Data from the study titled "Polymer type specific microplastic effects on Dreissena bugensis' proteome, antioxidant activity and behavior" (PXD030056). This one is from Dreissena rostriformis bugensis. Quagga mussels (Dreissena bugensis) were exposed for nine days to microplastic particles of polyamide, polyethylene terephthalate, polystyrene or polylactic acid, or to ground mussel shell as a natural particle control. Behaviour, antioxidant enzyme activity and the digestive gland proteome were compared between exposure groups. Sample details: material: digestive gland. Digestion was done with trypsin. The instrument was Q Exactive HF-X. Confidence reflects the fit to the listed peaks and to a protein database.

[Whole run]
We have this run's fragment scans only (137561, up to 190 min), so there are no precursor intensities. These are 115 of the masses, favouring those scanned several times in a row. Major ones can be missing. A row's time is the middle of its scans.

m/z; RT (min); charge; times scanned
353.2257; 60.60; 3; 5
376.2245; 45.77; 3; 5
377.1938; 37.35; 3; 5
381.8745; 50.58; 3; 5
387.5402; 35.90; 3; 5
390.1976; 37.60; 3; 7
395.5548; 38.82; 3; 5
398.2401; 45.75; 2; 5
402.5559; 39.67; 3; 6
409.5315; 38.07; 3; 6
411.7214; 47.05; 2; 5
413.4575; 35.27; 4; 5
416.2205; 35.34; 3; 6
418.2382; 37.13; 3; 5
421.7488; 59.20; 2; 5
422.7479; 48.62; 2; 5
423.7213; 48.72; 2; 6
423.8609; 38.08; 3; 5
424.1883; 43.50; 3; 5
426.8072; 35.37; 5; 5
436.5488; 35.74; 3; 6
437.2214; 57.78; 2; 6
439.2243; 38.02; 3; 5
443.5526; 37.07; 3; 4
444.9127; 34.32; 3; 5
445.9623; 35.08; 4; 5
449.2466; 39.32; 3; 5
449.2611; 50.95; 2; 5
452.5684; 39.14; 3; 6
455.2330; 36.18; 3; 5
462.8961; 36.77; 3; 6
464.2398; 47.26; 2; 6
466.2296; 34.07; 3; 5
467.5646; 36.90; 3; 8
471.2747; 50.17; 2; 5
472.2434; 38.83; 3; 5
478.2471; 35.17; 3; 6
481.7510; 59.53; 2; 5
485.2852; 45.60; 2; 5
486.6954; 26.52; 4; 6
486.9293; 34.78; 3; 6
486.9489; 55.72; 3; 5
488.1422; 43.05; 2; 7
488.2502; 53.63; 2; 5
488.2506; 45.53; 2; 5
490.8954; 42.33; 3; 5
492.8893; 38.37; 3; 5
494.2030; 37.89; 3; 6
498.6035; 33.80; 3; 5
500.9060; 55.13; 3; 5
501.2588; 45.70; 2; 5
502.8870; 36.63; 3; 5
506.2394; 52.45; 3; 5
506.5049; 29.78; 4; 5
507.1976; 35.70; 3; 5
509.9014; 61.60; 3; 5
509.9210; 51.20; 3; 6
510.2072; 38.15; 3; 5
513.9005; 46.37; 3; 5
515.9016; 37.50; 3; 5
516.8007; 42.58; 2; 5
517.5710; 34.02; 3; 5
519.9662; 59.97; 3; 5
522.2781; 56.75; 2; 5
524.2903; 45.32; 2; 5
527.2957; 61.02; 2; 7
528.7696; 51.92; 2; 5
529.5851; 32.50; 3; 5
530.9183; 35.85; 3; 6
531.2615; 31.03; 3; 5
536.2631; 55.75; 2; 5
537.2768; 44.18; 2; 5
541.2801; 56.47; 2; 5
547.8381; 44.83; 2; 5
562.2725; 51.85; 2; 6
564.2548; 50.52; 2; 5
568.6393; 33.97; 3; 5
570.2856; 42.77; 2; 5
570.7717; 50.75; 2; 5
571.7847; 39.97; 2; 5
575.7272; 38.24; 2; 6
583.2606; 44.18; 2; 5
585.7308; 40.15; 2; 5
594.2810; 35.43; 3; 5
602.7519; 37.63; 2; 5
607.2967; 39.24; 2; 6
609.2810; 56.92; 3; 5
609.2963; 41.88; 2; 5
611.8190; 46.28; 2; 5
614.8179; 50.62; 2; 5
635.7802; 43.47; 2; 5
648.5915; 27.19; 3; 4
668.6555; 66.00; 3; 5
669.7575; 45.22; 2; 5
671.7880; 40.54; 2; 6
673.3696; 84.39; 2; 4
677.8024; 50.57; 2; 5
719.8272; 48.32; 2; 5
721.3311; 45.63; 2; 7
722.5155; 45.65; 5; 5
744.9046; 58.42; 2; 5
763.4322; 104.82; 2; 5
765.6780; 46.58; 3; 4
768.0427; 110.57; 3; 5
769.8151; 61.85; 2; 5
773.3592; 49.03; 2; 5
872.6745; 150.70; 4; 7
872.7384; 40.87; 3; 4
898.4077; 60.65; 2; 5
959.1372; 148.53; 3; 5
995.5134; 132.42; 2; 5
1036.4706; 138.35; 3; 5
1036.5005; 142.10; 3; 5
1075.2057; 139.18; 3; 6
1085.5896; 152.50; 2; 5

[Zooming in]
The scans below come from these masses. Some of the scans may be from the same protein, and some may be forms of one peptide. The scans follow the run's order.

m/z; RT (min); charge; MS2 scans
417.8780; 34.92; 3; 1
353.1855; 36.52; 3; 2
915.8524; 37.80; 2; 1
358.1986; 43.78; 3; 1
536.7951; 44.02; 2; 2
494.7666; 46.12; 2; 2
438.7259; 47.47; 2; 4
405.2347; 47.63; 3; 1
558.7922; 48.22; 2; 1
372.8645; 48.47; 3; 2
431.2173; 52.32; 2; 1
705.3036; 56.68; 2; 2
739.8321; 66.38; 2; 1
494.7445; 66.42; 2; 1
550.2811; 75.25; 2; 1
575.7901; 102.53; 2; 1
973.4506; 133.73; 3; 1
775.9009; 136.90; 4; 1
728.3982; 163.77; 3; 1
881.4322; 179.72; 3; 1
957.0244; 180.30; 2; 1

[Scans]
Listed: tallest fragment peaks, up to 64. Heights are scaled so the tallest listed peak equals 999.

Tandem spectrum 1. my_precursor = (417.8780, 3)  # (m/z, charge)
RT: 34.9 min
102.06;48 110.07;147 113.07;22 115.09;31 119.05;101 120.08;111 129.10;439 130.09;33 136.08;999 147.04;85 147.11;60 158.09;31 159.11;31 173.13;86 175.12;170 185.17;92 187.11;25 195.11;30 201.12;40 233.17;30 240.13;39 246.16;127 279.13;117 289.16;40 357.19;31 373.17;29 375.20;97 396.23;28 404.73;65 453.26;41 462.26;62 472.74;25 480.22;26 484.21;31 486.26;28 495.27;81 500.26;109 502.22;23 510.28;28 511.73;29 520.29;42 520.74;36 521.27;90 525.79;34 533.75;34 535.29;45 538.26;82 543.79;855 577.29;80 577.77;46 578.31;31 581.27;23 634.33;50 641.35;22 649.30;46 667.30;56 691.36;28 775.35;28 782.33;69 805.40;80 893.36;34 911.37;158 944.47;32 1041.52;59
ID: VIKEDEYEAR [high]
Protein: Tyrosine-protein kinase (DPMN_091491, A0A9D4KZL4, Dreissena polymorpha)
Ions assigned: 102.06 -> E immonium | 136.08 -> Y immonium | 158.09 -> y1-NH3+ | 175.12 -> y1+ | 185.17 -> a2+ | 246.16 -> y2+ | 357.19 -> y3-H2O+ | 373.17 -> int. KED | 375.20 -> y3+ | 502.22 -> int. KEDE | 511.73 -> y8-NH3++ | 538.26 -> y4+ | 649.30 -> y5-H2O+ | 667.30 -> y5+ | 782.33 -> y6+ | 893.36 -> y7-H2O+ | 911.37 -> y7+

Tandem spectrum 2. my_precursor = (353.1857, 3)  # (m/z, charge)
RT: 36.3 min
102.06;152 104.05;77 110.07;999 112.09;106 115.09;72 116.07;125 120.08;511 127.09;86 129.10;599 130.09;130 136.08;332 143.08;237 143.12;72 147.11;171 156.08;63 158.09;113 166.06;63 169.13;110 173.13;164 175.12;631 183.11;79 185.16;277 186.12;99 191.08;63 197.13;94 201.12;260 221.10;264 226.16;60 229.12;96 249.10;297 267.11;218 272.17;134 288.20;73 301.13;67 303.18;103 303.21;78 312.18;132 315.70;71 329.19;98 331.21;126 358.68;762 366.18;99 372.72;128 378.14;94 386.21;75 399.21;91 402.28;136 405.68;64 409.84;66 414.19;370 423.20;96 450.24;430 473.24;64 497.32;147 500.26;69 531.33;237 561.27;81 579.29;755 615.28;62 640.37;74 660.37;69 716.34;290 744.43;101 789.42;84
ID: LVEHEFQR [high]
Protein: Synaptic plasticity regulator PANTS (DPMN_163006, A0A9D4ET58, Dreissena polymorpha)
Ions assigned: 102.06 -> E immonium | 110.07 -> H immonium | 112.09 -> R-NH3 immonium | 120.08 -> F immonium | 158.09 -> y1-NH3+ | 175.12 -> y1+ | 185.16 -> a2+ | 201.12 -> int. VE-CO | 229.12 -> int. VE | 249.10 -> int. EH-H2O | 267.11 -> int. EH | 303.18 -> y2+ | 358.68 -> y5++ | 366.18 -> int. VEH | 414.19 -> y6-H2O++ | 423.20 -> y6++ | 450.24 -> y3+ | 561.27 -> y4-H2O+ | 579.29 -> y4+ | 716.34 -> y5+

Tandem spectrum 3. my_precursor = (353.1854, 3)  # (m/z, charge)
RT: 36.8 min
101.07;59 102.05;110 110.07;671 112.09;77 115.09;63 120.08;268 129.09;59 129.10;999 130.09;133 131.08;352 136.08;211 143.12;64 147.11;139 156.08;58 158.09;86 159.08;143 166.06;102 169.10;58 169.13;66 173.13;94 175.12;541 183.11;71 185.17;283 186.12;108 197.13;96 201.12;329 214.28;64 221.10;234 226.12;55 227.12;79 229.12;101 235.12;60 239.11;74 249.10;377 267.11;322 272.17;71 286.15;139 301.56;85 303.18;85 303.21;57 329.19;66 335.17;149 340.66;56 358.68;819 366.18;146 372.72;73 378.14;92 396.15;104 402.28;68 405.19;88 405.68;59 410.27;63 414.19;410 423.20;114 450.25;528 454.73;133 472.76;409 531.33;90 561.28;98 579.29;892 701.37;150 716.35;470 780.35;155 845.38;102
Same precursor as scan 2. Shared peaks include that scan's y1+, y2+, y3+, y4+, y5+, y5++ and y6++.
ID: LVEHEFQR [high]
Protein: Synaptic plasticity regulator PANTS (DPMN_163006, A0A9D4ET58, Dreissena polymorpha)
Ions assigned: 101.07 -> Q immonium | 102.05 -> E immonium | 110.07 -> H immonium | 112.09 -> R-NH3 immonium | 120.08 -> F immonium | 158.09 -> y1-NH3+ | 175.12 -> y1+ | 185.17 -> a2+ | 201.12 -> int. VE-CO | 229.12 -> int. VE | 239.11 -> int. EH-CO | 249.10 -> int. EH-H2O | 267.11 -> int. EH | 286.15 -> y2-NH3+ | 303.18 -> y2+ | 358.68 -> y5++ | 366.18 -> int. VEH | 378.14 -> int. EHE-H2O | 396.15 -> int. EHE | 414.19 -> y6-H2O++ | 423.20 -> y6++ | 450.25 -> y3+ | 561.28 -> y4-H2O+ | 579.29 -> y4+ | 716.35 -> y5+ | 845.38 -> y6+

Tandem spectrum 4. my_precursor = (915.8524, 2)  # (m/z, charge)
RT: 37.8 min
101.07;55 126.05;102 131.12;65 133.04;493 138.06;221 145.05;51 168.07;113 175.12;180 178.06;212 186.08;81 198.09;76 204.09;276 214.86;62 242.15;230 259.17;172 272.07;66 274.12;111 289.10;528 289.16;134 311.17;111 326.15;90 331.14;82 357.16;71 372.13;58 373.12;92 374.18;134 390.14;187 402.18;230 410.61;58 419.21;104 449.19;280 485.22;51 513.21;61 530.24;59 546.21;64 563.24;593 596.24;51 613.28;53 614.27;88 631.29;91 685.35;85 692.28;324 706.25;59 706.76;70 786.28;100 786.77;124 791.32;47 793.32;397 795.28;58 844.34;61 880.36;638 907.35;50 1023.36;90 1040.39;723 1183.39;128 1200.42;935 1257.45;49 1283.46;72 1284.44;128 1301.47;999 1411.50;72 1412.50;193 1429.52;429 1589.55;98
ID: AGLC(cam)QTC(cam)C(cam)STENC(cam)NR [high]
Protein: VWFC domain-containing protein (DPMN_030487, A0A9D4RIC4, Dreissena polymorpha)
Ions assigned: 101.07 -> a2+ | 133.04 -> C(cam) immonium | 175.12 -> y1+ | 242.15 -> b3+ | 274.12 -> int. LC(cam) | 289.10 -> int. C(cam)Q | 289.16 -> y2+ | 331.14 -> int. GLC(cam) | 374.18 -> a4+ | 390.14 -> int. C(cam)QT | 402.18 -> b4+ | 449.19 -> y3+ | 513.21 -> b5-NH3+ | 530.24 -> b5+ | 546.21 -> y4-NH3+ | 563.24 -> y4+ | 613.28 -> b6-H2O+ | 614.27 -> b6-NH3+ | 631.29 -> b6+ | 692.28 -> y5+ | 706.25 -> y11-H2O++ | 706.76 -> y11-NH3++ | 786.28 -> y12-H2O++ | 786.77 -> y12-NH3++ | 791.32 -> b7+ | 793.32 -> y6+ | 795.28 -> y12++ | 880.36 -> y7+ | 907.35 -> precursor-NH3++ | 1023.36 -> y8-NH3+ | 1040.39 -> y8+ | 1183.39 -> y9-NH3+ | 1200.42 -> y9+ | 1283.46 -> y10-H2O+ | 1284.44 -> y10-NH3+ | 1301.47 -> y10+ | 1411.50 -> y11-H2O+ | 1412.50 -> y11-NH3+ | 1429.52 -> y11+ | 1589.55 -> y12+

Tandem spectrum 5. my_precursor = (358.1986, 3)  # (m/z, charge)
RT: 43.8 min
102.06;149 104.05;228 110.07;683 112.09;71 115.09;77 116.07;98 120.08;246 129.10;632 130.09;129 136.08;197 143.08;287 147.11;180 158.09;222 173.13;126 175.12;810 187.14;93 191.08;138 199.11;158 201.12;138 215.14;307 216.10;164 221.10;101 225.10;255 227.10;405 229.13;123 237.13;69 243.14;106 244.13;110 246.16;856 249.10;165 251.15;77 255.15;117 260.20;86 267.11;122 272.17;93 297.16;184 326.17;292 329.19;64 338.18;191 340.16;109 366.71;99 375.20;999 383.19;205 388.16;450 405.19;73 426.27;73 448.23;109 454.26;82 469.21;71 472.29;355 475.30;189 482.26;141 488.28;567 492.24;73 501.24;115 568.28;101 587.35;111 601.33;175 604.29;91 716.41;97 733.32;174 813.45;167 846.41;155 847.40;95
ID: MKPEVLEAR [high]
Protein: Cysteine sulfinic acid decarboxylase (DPMN_080191, A0A9D3YS63, Dreissena polymorpha)
Ions assigned: 102.06 -> E immonium | 104.05 -> M immonium | 112.09 -> R-NH3 immonium | 158.09 -> y1-NH3+ | 175.12 -> y1+ | 229.13 -> y2-NH3+ | 246.16 -> y2+ | 326.17 -> int. PEV | 375.20 -> y3+ | 454.26 -> int. KPEV | 469.21 -> b4-NH3+ | 488.28 -> y4+ | 568.28 -> b5-NH3+ | 587.35 -> y5+ | 813.45 -> y7+

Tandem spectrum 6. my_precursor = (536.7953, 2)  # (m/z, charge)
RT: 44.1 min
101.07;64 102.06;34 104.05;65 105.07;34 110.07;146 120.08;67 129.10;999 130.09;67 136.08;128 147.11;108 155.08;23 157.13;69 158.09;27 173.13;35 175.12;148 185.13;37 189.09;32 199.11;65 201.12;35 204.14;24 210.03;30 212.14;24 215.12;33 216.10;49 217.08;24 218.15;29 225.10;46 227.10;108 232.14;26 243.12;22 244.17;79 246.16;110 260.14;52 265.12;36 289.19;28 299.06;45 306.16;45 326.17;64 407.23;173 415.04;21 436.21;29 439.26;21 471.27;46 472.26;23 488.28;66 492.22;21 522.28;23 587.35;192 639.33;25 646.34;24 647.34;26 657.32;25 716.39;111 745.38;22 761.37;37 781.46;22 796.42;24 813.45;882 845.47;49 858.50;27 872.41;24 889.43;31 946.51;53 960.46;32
The same neutral mass as scan 5, in a different charge state and at about the same time. Recurring here: that scan's y1+, y2+, y4+, y5+ and y7+.
ID: MKPEVLEAR [high]
Protein: Cysteine sulfinic acid decarboxylase (DPMN_080191, A0A9D3YS63, Dreissena polymorpha)
Ions assigned: 102.06 -> E immonium | 104.05 -> M immonium | 158.09 -> y1-NH3+ | 175.12 -> y1+ | 243.12 -> b2-NH3+ | 246.16 -> y2+ | 260.14 -> b2+ | 326.17 -> int. PEV | 407.23 -> y7++ | 439.26 -> int. PEVL | 471.27 -> y8++ | 488.28 -> y4+ | 587.35 -> y5+ | 716.39 -> y6+ | 796.42 -> y7-NH3+ | 813.45 -> y7+
Apparently also in the isolation window: LAQDDELAAK, charge 2, m/z 537.28; its peaks: 147.11 -> y1+ | 185.13 -> b2+ | 218.15 -> y2+ | 289.19 -> y3+ | 646.34 -> y6+ | 761.37 -> y7+ | 889.43 -> y8+

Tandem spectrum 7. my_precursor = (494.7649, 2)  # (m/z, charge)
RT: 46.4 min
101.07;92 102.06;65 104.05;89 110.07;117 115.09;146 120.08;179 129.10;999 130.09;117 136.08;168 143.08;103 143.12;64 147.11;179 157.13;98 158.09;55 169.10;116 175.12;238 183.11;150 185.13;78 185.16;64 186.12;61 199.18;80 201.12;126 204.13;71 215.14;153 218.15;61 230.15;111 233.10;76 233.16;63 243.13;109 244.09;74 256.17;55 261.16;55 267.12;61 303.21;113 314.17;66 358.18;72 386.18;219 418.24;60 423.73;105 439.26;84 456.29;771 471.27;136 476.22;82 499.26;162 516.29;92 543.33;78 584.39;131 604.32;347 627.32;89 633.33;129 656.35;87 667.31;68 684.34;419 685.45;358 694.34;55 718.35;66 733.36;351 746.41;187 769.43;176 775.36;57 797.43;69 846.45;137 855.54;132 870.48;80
ID: AALEWDRK [fairly high]
Protein: Uncharacterized protein (DPMN_067674, A0A9D4BSZ6, Dreissena polymorpha)
Ions assigned: 102.06 -> E immonium | 115.09 -> a2+ | 129.10 -> y1-H2O+ | 130.09 -> y1-NH3+ | 143.08 -> b2+ | 147.11 -> y1+ | 256.17 -> b3+ | 303.21 -> y2+ | 358.18 -> y5-H2O++ | 418.24 -> y3+ | 423.73 -> y6++ | 604.32 -> y4+ | 733.36 -> y5+ | 846.45 -> y6+

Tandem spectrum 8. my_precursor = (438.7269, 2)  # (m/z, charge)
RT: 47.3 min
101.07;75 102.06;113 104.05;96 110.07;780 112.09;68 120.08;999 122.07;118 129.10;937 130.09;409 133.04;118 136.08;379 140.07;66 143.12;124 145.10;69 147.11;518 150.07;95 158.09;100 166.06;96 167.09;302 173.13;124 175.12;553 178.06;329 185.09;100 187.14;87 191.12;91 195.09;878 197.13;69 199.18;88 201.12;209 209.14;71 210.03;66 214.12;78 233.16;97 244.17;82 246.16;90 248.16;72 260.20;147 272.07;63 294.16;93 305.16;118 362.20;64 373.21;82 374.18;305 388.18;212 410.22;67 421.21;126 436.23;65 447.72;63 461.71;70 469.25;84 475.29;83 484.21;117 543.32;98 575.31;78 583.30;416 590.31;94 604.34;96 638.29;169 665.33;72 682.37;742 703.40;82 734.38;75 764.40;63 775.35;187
ID: GHVNFFR [medium]
Protein: Cysteine sulfinic acid decarboxylase (DPMN_080191, A0A9D3YS63, Dreissena polymorpha), if the peptide is right
Ions assigned: 110.07 -> H immonium | 112.09 -> R-NH3 immonium | 120.08 -> F immonium | 158.09 -> y1-NH3+ | 167.09 -> a2+ | 175.12 -> y1+ | 195.09 -> b2+ | 214.12 -> int. VN | 294.16 -> b3+ | 305.16 -> y2-NH3+ | 410.22 -> y6++ | 469.25 -> y3+ | 583.30 -> y4+ | 682.37 -> y5+

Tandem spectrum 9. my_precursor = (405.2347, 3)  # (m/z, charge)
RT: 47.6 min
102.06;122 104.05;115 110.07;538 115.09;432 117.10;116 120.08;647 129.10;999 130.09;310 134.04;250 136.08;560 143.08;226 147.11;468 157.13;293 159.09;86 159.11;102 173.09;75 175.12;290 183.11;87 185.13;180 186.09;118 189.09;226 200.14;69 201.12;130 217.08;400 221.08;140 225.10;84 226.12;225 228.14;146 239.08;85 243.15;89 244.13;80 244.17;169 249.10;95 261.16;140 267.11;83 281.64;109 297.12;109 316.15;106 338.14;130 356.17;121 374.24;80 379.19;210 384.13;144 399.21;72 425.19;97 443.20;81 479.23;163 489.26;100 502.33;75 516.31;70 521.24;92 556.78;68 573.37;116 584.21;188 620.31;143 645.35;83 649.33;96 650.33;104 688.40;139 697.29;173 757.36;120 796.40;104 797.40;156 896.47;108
ID: AINNIEATVIR [very low]; or GRGPRDSILNK via the M+1 peak [very low]
Another sequence also explains some of the peaks.
Protein: Uncharacterized protein (DPMN_188613, A0A9D4DRL7, Dreissena polymorpha), if the peptide is right
Ions assigned (best match): 102.06 -> E immonium | 157.13 -> a2+ | 175.12 -> y1+ | 185.13 -> b2+ | 688.40 -> y6+

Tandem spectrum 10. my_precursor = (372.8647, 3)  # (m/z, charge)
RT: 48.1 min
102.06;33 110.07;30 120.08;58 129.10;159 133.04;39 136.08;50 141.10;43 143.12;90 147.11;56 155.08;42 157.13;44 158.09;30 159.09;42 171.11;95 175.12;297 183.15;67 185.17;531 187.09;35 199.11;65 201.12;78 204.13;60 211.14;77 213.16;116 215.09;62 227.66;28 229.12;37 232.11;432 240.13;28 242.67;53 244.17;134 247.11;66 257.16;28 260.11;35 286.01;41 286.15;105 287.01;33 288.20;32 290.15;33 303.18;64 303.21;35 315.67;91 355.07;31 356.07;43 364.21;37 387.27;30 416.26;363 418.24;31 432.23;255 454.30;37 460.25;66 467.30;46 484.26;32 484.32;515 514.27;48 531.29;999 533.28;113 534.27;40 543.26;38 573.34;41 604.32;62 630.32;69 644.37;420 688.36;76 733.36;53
Against scan 7, this peptide measures about 128.06 Da heavier. The peaks in common include that scan's y1+, y2+, y3+, y4+ and y5+.
ID: QAALEWDRK [medium]
Protein: Uncharacterized protein (DPMN_067674, A0A9D4BSZ6, Dreissena polymorpha), if the peptide is right
Ions assigned: 102.06 -> E immonium | 129.10 -> y1-H2O+ | 147.11 -> y1+ | 159.09 -> W immonium | 303.21 -> y2+ | 418.24 -> y3+ | 604.32 -> y4+ | 733.36 -> y5+

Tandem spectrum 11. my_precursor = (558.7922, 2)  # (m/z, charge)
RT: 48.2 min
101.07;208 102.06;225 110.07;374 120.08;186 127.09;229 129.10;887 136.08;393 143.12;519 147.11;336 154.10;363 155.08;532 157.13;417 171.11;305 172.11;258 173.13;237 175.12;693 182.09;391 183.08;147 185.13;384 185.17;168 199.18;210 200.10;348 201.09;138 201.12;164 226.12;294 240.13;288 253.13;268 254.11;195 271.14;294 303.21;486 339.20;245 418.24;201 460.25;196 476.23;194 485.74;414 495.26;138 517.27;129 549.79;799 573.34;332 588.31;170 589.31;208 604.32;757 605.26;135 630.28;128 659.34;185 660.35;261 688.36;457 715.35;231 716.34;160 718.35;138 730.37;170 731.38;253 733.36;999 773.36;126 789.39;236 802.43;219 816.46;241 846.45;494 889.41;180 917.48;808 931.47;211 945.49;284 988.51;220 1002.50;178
Compared with scan 7, this peptide measures about 128.05 Da heavier. The peaks in common include scan 7's y1+, y2+, y3+, y4+, y5+ and y6+. Moved by the same mass: scan 7's b2+ to 271.14 (b3+ here).
ID: QAALEWDRK [high]
Protein: Uncharacterized protein (DPMN_067674, A0A9D4BSZ6, Dreissena polymorpha)
Ions assigned: 101.07 -> a1+ | 102.06 -> E immonium | 129.10 -> y1-H2O+ | 147.11 -> y1+ | 157.13 -> int. AL-CO | 172.11 -> a2+ | 182.09 -> b2-H2O+ | 183.08 -> b2-NH3+ | 185.13 -> int. AL | 200.10 -> b2+ | 253.13 -> b3-H2O+ | 254.11 -> b3-NH3+ | 271.14 -> b3+ | 303.21 -> y2+ | 418.24 -> y3+ | 485.74 -> b8++ | 495.26 -> b5-H2O+ | 549.79 -> precursor-H2O++ | 604.32 -> y4+ | 715.35 -> y5-H2O+ | 716.34 -> y5-NH3+ | 733.36 -> y5+ | 846.45 -> y6+ | 917.48 -> y7+

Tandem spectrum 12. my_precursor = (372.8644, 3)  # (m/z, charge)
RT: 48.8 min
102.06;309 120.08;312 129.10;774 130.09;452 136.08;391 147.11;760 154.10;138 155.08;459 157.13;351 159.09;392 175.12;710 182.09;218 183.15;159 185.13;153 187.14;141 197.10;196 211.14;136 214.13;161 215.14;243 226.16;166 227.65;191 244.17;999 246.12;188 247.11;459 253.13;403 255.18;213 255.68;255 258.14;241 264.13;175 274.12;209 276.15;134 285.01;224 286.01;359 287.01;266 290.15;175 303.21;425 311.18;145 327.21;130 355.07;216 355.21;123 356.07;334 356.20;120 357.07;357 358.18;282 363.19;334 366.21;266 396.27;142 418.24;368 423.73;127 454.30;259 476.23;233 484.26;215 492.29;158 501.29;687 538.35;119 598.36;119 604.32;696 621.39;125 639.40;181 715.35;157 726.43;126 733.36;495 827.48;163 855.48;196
Same neutral mass as scan 11, in a different charge state. The peaks in common include that scan's y1+, y2+, y3+, y4+ and y5+.
ID: QAALEWDRK [high]
Protein: Uncharacterized protein (DPMN_067674, A0A9D4BSZ6, Dreissena polymorpha)
Ions assigned: 102.06 -> E immonium | 129.10 -> y1-H2O+ | 130.09 -> y1-NH3+ | 147.11 -> y1+ | 159.09 -> W immonium | 182.09 -> b2-H2O+ | 253.13 -> b3-H2O+ | 303.21 -> y2+ | 358.18 -> y5-H2O++ | 366.21 -> b4-H2O+ | 418.24 -> y3+ | 423.73 -> y6++ | 604.32 -> y4+ | 715.35 -> y5-H2O+ | 733.36 -> y5+

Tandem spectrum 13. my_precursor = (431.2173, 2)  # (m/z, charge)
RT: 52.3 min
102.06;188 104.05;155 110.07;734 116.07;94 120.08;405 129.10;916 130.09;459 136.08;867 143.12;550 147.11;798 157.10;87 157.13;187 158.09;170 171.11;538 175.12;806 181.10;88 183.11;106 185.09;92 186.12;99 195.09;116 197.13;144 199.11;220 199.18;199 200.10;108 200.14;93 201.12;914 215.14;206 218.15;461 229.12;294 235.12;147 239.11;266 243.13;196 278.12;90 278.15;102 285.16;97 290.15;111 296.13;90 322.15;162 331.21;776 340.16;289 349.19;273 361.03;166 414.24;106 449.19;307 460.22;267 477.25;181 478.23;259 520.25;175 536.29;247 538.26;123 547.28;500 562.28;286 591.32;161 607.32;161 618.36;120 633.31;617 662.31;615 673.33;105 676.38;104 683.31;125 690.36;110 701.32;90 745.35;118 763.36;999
ID: DIAIC(cam)NR [medium]
Protein: VWFC domain-containing protein (DPMN_030487, A0A9D4RIC4, Dreissena polymorpha), if the peptide is right
Ions assigned: 158.09 -> y1-NH3+ | 175.12 -> y1+ | 201.12 -> a2+ | 229.12 -> b2+ | 449.19 -> y3+ | 562.28 -> y4+ | 633.31 -> y5+

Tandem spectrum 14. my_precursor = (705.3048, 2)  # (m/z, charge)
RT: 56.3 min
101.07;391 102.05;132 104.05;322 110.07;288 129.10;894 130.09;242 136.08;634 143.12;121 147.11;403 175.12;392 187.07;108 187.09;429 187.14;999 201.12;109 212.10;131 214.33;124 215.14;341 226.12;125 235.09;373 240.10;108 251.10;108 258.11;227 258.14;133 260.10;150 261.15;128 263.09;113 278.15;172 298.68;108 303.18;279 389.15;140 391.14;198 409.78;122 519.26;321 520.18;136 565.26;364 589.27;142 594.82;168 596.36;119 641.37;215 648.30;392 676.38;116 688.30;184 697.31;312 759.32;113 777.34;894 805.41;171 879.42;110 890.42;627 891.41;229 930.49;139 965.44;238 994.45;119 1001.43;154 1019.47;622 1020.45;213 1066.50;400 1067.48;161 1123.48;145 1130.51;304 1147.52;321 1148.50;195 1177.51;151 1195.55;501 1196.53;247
ID: MMQEIEESEQR [high]
Protein: t-SNARE coiled-coil homology domain-containing protein (DPMN_100216, A0A9D4LGD6, Dreissena polymorpha)
Ions assigned: 101.07 -> Q immonium | 102.05 -> E immonium | 104.05 -> M immonium | 175.12 -> y1+ | 235.09 -> a2+ | 263.09 -> b2+ | 303.18 -> y2+ | 389.15 -> int. MQE | 391.14 -> b3+ | 519.26 -> y4+ | 520.18 -> b4+ | 565.26 -> y9-H2O++ | 648.30 -> y5+ | 759.32 -> y6-H2O+ | 777.34 -> y6+ | 890.42 -> y7+ | 1019.47 -> y8+ | 1130.51 -> y9-NH3+ | 1147.52 -> y9+

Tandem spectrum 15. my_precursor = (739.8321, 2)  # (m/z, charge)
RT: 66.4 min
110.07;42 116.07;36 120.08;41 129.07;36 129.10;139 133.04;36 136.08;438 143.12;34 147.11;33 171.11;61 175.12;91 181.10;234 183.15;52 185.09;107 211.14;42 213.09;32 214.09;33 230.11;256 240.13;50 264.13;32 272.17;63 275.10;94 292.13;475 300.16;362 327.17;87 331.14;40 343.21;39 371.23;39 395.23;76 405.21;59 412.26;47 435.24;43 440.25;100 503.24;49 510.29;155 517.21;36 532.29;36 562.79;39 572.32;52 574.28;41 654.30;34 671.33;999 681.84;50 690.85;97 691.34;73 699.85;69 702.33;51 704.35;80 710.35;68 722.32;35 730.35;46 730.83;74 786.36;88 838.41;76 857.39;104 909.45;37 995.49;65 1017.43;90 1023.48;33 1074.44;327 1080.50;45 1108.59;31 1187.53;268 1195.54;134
ID: YQLGC(cam)ADPAC(cam)APR [high]
Protein: VWFC domain-containing protein (DPMN_030487, A0A9D4RIC4, Dreissena polymorpha)
Ions assigned: 133.04 -> C(cam) immonium | 136.08 -> Y immonium | 143.12 -> int. LG-CO | 171.11 -> int. LG | 175.12 -> y1+ | 185.09 -> int. DP-CO | 213.09 -> int. DP | 264.13 -> a2+ | 272.17 -> y2+ | 275.10 -> b2-NH3+ | 292.13 -> b2+ | 331.14 -> int. LGC(cam) | 343.21 -> y3+ | 405.21 -> b3+ | 503.24 -> y4+ | 574.28 -> y5+ | 654.30 -> y6-NH3+ | 671.33 -> y6+ | 730.83 -> precursor-H2O++ | 786.36 -> y7+ | 857.39 -> y8+ | 1017.43 -> y9+ | 1074.44 -> y10+ | 1187.53 -> y11+

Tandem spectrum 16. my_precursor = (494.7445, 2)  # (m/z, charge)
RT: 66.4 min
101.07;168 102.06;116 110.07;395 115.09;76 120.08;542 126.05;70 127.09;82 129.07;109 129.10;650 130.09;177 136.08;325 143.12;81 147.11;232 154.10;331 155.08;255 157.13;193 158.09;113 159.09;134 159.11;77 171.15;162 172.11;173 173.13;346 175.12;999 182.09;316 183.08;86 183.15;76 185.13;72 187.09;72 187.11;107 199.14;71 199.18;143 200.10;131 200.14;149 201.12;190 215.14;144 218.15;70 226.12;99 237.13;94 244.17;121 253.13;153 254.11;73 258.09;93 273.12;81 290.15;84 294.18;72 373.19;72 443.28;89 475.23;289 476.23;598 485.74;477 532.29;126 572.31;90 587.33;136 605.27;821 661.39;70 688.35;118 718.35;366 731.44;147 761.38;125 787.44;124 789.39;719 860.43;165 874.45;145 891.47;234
Against scan 11, this peptide measures about 128.10 Da lighter. Recurring here: that scan's b2+. Moved by the same mass: that scan's y2+ to 175.12 (y1+ here), y3+ to 290.15 (y2+ here), y4+ to 476.23 (y3+ here), y5+ to 605.27 (y4+ here), y6+ to 718.35 (y5+ here).
ID: QAALEWDR [high]
Protein: Uncharacterized protein (DPMN_067674, A0A9D4BSZ6, Dreissena polymorpha)
Ions assigned: 101.07 -> a1+ | 102.06 -> E immonium | 157.13 -> int. AL-CO | 158.09 -> y1-NH3+ | 159.09 -> W immonium | 172.11 -> a2+ | 175.12 -> y1+ | 182.09 -> b2-H2O+ | 183.08 -> b2-NH3+ | 185.13 -> int. AL | 200.10 -> b2+ | 253.13 -> b3-H2O+ | 254.11 -> b3-NH3+ | 273.12 -> y2-NH3+ | 290.15 -> y2+ | 476.23 -> y3+ | 485.74 -> precursor-H2O++ | 605.27 -> y4+ | 718.35 -> y5+ | 789.39 -> y6+ | 860.43 -> y7+

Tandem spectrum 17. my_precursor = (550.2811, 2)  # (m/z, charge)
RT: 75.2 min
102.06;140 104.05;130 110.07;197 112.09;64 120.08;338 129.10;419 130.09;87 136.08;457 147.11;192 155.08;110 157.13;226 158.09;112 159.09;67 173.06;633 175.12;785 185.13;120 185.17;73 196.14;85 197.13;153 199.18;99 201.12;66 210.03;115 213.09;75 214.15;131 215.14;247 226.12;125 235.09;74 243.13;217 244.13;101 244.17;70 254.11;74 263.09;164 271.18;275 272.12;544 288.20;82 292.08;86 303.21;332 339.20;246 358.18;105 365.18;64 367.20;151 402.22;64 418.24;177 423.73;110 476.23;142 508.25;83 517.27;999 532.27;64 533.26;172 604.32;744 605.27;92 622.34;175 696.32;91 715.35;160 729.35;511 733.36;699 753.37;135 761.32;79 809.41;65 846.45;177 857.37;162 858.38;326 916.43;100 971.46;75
Compared with scan 11, this peptide measures about 17.02 Da lighter. The peaks in common include scan 11's y1+, y2+, y3+, y4+, y5+ and y6+. Shifted by that mass: scan 11's b3+ to 254.11.
ID: (pyro)-QAALEWDRK [high]
Protein: Uncharacterized protein (DPMN_067674, A0A9D4BSZ6, Dreissena polymorpha)
Ions assigned: 102.06 -> E immonium | 112.09 -> R-NH3 immonium | 129.10 -> y1-H2O+ | 130.09 -> y1-NH3+ | 147.11 -> y1+ | 155.08 -> a2+ | 159.09 -> W immonium | 226.12 -> a3+ | 254.11 -> b3+ | 303.21 -> y2+ | 339.20 -> a4+ | 358.18 -> y5-H2O++ | 367.20 -> b4+ | 418.24 -> y3+ | 423.73 -> y6++ | 604.32 -> y4+ | 715.35 -> y5-H2O+ | 733.36 -> y5+ | 846.45 -> y6+

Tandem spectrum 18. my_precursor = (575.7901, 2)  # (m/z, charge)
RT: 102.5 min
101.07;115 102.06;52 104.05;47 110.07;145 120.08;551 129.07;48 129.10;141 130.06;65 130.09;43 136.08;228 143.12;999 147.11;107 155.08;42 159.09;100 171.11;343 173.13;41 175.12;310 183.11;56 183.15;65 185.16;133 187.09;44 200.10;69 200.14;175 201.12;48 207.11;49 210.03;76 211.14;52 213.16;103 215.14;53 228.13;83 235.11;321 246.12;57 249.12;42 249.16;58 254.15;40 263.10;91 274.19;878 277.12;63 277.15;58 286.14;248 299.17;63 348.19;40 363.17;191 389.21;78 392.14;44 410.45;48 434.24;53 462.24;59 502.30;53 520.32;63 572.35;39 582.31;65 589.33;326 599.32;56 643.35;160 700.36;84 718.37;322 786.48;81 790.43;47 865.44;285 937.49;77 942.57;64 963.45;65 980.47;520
ID: GIDFESLDVR [high]
Protein: Cysteine sulfinic acid decarboxylase (DPMN_080191, A0A9D3YS63, Dreissena polymorpha)
Ions assigned: 102.06 -> E immonium | 120.08 -> F immonium | 143.12 -> a2+ | 171.11 -> b2+ | 173.13 -> int. SL-CO | 175.12 -> y1+ | 183.11 -> int. SL-H2O | 201.12 -> int. SL | 235.11 -> int. DF-CO | 249.12 -> int. FE-CO | 263.10 -> int. DF | 274.19 -> y2+ | 277.12 -> int. FE | 286.14 -> b3+ | 389.21 -> y3+ | 392.14 -> int. DFE | 502.30 -> y4+ | 589.33 -> y5+ | 700.36 -> y6-H2O+ | 718.37 -> y6+ | 865.44 -> y7+ | 963.45 -> y8-NH3+ | 980.47 -> y8+

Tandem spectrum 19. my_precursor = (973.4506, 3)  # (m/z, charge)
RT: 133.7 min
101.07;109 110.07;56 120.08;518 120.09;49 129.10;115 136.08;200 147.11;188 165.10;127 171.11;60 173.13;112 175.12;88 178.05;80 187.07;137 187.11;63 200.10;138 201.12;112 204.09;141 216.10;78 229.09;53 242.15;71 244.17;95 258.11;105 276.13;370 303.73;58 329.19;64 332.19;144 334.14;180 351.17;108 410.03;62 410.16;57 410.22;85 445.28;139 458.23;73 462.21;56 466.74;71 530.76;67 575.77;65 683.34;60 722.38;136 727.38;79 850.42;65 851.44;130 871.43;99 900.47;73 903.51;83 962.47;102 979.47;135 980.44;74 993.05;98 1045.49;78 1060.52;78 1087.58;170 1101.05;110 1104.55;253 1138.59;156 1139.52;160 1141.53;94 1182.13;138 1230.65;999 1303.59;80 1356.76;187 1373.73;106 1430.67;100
ID: SLQENFNNLEQVAQYC(cam)QENYLNAK via the M+1 peak [medium]
Protein: t-SNARE coiled-coil homology domain-containing protein (DPMN_079587, A0A9D3YU16, Dreissena polymorpha), if the peptide is right
Ions assigned: 101.07 -> Q immonium | 120.08 -> F immonium | 129.10 -> y1-H2O+ | 136.08 -> Y immonium | 147.11 -> y1+ | 173.13 -> a2+ | 201.12 -> b2+ | 329.19 -> b3+ | 332.19 -> y3+ | 445.28 -> y4+ | 458.23 -> b4+ | 722.38 -> y6+ | 851.44 -> y7+ | 962.47 -> y8-NH3+ | 979.47 -> y8+ | 1060.52 -> b9+ | 1139.52 -> y9+

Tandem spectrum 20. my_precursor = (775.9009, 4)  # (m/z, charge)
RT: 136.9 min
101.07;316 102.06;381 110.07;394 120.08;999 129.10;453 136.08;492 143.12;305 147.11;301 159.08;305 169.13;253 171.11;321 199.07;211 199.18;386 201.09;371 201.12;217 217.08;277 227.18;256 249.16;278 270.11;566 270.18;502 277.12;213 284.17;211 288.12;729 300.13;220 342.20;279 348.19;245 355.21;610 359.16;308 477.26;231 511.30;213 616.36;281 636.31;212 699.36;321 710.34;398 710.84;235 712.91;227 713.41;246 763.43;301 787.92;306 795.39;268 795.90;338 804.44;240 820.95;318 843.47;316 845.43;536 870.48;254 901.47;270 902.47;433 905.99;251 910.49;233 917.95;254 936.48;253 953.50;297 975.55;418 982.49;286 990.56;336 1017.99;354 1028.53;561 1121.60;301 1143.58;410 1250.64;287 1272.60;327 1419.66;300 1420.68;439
ID: LLDLQQNQLAEMESNVNHLAQTVNIHK [fairly high]
Protein: t-SNARE coiled-coil homology domain-containing protein (DPMN_079587, A0A9D3YU16, Dreissena polymorpha)
Ions assigned: 101.07 -> Q immonium | 102.06 -> E immonium | 110.07 -> H immonium | 129.10 -> y1-H2O+ | 147.11 -> y1+ | 199.18 -> a2+ | 227.18 -> b2+ | 284.17 -> y2+ | 342.20 -> b3+ | 511.30 -> y4+ | 787.92 -> y14++ | 917.95 -> y16++ | 936.48 -> b8-NH3+ | 953.50 -> b8+ | 982.49 -> y17++ | 1017.99 -> y18++ | 1250.64 -> y22-H2O++

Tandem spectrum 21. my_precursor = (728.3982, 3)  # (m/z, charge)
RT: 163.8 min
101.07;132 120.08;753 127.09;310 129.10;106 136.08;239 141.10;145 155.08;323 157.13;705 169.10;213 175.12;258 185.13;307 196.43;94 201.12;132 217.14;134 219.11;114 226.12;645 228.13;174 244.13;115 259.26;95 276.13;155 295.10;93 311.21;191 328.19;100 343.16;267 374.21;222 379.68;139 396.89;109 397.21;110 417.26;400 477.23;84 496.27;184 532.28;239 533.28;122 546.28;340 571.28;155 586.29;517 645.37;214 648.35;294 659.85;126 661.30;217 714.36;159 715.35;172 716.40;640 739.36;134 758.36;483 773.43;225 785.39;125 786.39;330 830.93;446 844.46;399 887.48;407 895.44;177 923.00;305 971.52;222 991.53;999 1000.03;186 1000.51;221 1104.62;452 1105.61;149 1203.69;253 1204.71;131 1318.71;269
ID: ALGPALDNLDVIFQALDKNR [high]
Protein: Uncharacterized protein (DPMN_011379, A0A9D4N3U5, Dreissena polymorpha)
Ions assigned: 101.07 -> Q immonium | 120.08 -> F immonium | 127.09 -> int. GP-CO | 141.10 -> int. PA-CO | 155.08 -> int. GP | 157.13 -> a2+ | 169.10 -> int. PA | 175.12 -> y1+ | 185.13 -> b2+ | 226.12 -> int. GPA | 228.13 -> int. NL | 244.13 -> int. DK | 276.13 -> int. FQ | 328.19 -> int. LDV | 343.16 -> int. LDN | 397.21 -> int. PALD | 417.26 -> y3+ | 496.27 -> y8++ | 532.28 -> y4+ | 645.37 -> y5+ | 659.85 -> y11++ | 716.40 -> y6+ | 773.43 -> y13++ | 830.93 -> y14++ | 844.46 -> y7+ | 887.48 -> y15++ | 923.00 -> y16++ | 971.52 -> y17++ | 991.53 -> y8+ | 1000.03 -> y18++ | 1104.62 -> y9+ | 1203.69 -> y10+ | 1318.71 -> y11+

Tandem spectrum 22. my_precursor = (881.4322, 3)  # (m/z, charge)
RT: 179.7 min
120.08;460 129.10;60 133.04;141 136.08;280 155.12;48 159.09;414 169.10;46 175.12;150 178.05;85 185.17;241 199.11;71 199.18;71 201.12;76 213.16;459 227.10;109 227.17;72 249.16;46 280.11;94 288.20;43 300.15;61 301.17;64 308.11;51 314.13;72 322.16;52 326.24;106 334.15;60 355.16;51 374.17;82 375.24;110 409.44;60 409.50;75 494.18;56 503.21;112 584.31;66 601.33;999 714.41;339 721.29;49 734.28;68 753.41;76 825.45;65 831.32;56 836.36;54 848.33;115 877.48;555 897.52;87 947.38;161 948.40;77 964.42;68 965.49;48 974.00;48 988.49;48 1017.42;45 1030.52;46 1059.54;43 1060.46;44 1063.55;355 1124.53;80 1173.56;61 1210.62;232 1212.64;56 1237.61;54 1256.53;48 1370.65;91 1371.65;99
ID: LVIPEFEC(cam)ANVC(cam)FWYIPESLR [high]
Protein: Cysteine sulfinic acid decarboxylase (DPMN_080191, A0A9D3YS63, Dreissena polymorpha)
Ions assigned: 120.08 -> F immonium | 133.04 -> C(cam) immonium | 136.08 -> Y immonium | 159.09 -> W immonium | 175.12 -> y1+ | 185.17 -> a2+ | 199.11 -> int. PE-CO | 201.12 -> int. SL | 213.16 -> b2+ | 227.10 -> int. PE | 280.11 -> int. C(cam)F-CO | 288.20 -> y2+ | 301.17 -> y5++ | 308.11 -> int. C(cam)F | 314.13 -> int. PES | 326.24 -> b3+ | 334.15 -> int. FW | 374.17 -> int. PEF | 375.24 -> y3+ | 494.18 -> int. C(cam)FW | 503.21 -> int. PEFE | 584.31 -> y5-NH3+ | 601.33 -> y5+ | 714.41 -> y6+ | 734.28 -> int. PEFEC(cam)A | 877.48 -> y7+ | 988.49 -> b8+ | 1063.55 -> y8+ | 1173.56 -> b10+ | 1210.62 -> y9+ | 1370.65 -> y10+ | 1371.65 -> y10+ iso1

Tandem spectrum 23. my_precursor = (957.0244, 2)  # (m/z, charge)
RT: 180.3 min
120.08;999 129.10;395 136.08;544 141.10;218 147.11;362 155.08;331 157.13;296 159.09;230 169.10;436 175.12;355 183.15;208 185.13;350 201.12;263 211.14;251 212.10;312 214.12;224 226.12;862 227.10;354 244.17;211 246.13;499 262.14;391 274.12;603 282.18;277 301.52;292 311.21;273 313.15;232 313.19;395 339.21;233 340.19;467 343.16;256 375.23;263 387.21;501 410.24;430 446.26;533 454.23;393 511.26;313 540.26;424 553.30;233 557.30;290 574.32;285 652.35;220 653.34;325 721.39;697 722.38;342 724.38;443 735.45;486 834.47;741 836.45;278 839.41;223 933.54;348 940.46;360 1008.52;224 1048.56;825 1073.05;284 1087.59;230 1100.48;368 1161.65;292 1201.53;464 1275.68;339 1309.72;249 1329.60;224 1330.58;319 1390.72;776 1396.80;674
Compared with scan 21, this peptide measures about 270.14 Da lighter. Shared peaks include that scan's b2+. Moved by the same mass: scan 21's y3+ to 147.11 (y1+ here), y4+ to 262.14 (y2+ here), y5+ to 375.23 (y3+ here), y6+ to 446.26 (y4+ here), y7+ to 574.32 (y5+ here).
ID: ALGPALDNLDVIFQALDK [high]
Protein: Uncharacterized protein (DPMN_011379, A0A9D4N3U5, Dreissena polymorpha)
Ions assigned: 120.08 -> F immonium | 129.10 -> y1-H2O+ | 147.11 -> y1+ | 157.13 -> a2+ | 185.13 -> b2+ | 226.12 -> int. GPA | 262.14 -> y2+ | 282.18 -> int. PAL | 311.21 -> a4+ | 313.19 -> int. QAL | 339.21 -> b4+ | 343.16 -> int. LDN | 375.23 -> y3+ | 410.24 -> b5+ | 446.26 -> y4+ | 557.30 -> y5-NH3+ | 574.32 -> y5+ | 721.39 -> y6+ | 834.47 -> y7+ | 836.45 -> y15++ | 933.54 -> y8+ | 1048.56 -> y9+ | 1161.65 -> y10+ | 1275.68 -> y11+ | 1390.72 -> y12+

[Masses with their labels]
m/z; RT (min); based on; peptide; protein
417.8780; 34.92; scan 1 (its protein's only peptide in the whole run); VIKEDEYEAR; Tyrosine-protein kinase (A0A9D4KZL4) (rests on one peptide)
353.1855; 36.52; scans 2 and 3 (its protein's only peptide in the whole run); LVEHEFQR; Synaptic plasticity regulator PANTS (A0A9D4ET58) (rests on one peptide)
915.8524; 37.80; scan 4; AGLC(cam)QTC(cam)C(cam)STENC(cam)NR; VWFC domain-containing protein (A0A9D4RIC4)
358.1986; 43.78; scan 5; MKPEVLEAR; Cysteine sulfinic acid decarboxylase (A0A9D3YS63)
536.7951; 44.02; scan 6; MKPEVLEAR; Cysteine sulfinic acid decarboxylase (A0A9D3YS63)
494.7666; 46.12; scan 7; AALEWDRK; Uncharacterized protein (A0A9D4BSZ6)
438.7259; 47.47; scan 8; GHVNFFR (uncertain); Cysteine sulfinic acid decarboxylase (A0A9D3YS63), if the peptide is right
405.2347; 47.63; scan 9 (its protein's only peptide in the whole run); AINNIEATVIR (only a guess); Uncharacterized protein (A0A9D4DRL7), if the peptide is right (rests on one peptide)
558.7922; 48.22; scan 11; QAALEWDRK; Uncharacterized protein (A0A9D4BSZ6)
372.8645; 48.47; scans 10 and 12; QAALEWDRK; Uncharacterized protein (A0A9D4BSZ6)
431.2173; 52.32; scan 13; DIAIC(cam)NR (uncertain); VWFC domain-containing protein (A0A9D4RIC4), if the peptide is right
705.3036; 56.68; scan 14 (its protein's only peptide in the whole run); MMQEIEESEQR; t-SNARE coiled-coil homology domain-containing protein (A0A9D4LGD6) (rests on one peptide)
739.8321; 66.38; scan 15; YQLGC(cam)ADPAC(cam)APR; VWFC domain-containing protein (A0A9D4RIC4)
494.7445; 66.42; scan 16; QAALEWDR; Uncharacterized protein (A0A9D4BSZ6)
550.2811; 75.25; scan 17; (pyro)-QAALEWDRK; Uncharacterized protein (A0A9D4BSZ6)
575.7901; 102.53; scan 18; GIDFESLDVR; Cysteine sulfinic acid decarboxylase (A0A9D3YS63)
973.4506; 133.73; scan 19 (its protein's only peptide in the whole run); SLQENFNNLEQVAQYC(cam)QENYLNAK via the M+1 peak (uncertain); t-SNARE coiled-coil homology domain-containing protein (A0A9D3YU16), if the peptide is right (rests on one peptide)
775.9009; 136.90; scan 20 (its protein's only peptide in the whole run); LLDLQQNQLAEMESNVNHLAQTVNIHK; t-SNARE coiled-coil homology domain-containing protein (A0A9D3YU16) (rests on one peptide)
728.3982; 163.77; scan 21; ALGPALDNLDVIFQALDKNR; Uncharacterized protein (A0A9D4N3U5)
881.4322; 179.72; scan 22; LVIPEFEC(cam)ANVC(cam)FWYIPESLR; Cysteine sulfinic acid decarboxylase (A0A9D3YS63)
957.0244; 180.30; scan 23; ALGPALDNLDVIFQALDK; Uncharacterized protein (A0A9D4N3U5)

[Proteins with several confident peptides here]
- Scans 4 and 15: 2 peptides of VWFC domain-containing protein (DPMN_030487, A0A9D4RIC4, Dreissena polymorpha). These scans cover residues 150-162 and 172-186 of its 393 residues. Scan 13 may belong here too.
- Scans 5, 6, 18 and 22: 3 peptides of Cysteine sulfinic acid decarboxylase (DPMN_080191, A0A9D3YS63, Dreissena polymorpha). These scans cover residues 15-24, 206-214 and 389-409 of its 482 residues. Scan 8 may belong here too.
- Scans 7, 11, 12, 16 and 17: 3 peptides of Uncharacterized protein (DPMN_067674, A0A9D4BSZ6, Dreissena polymorpha). These scans cover residues 86-94 of its 99 residues. Scan 10 may belong here too.
- Scans 21 and 23: 2 peptides of Uncharacterized protein (DPMN_011379, A0A9D4N3U5, Dreissena polymorpha). These scans cover residues 56-75 of its 90 residues.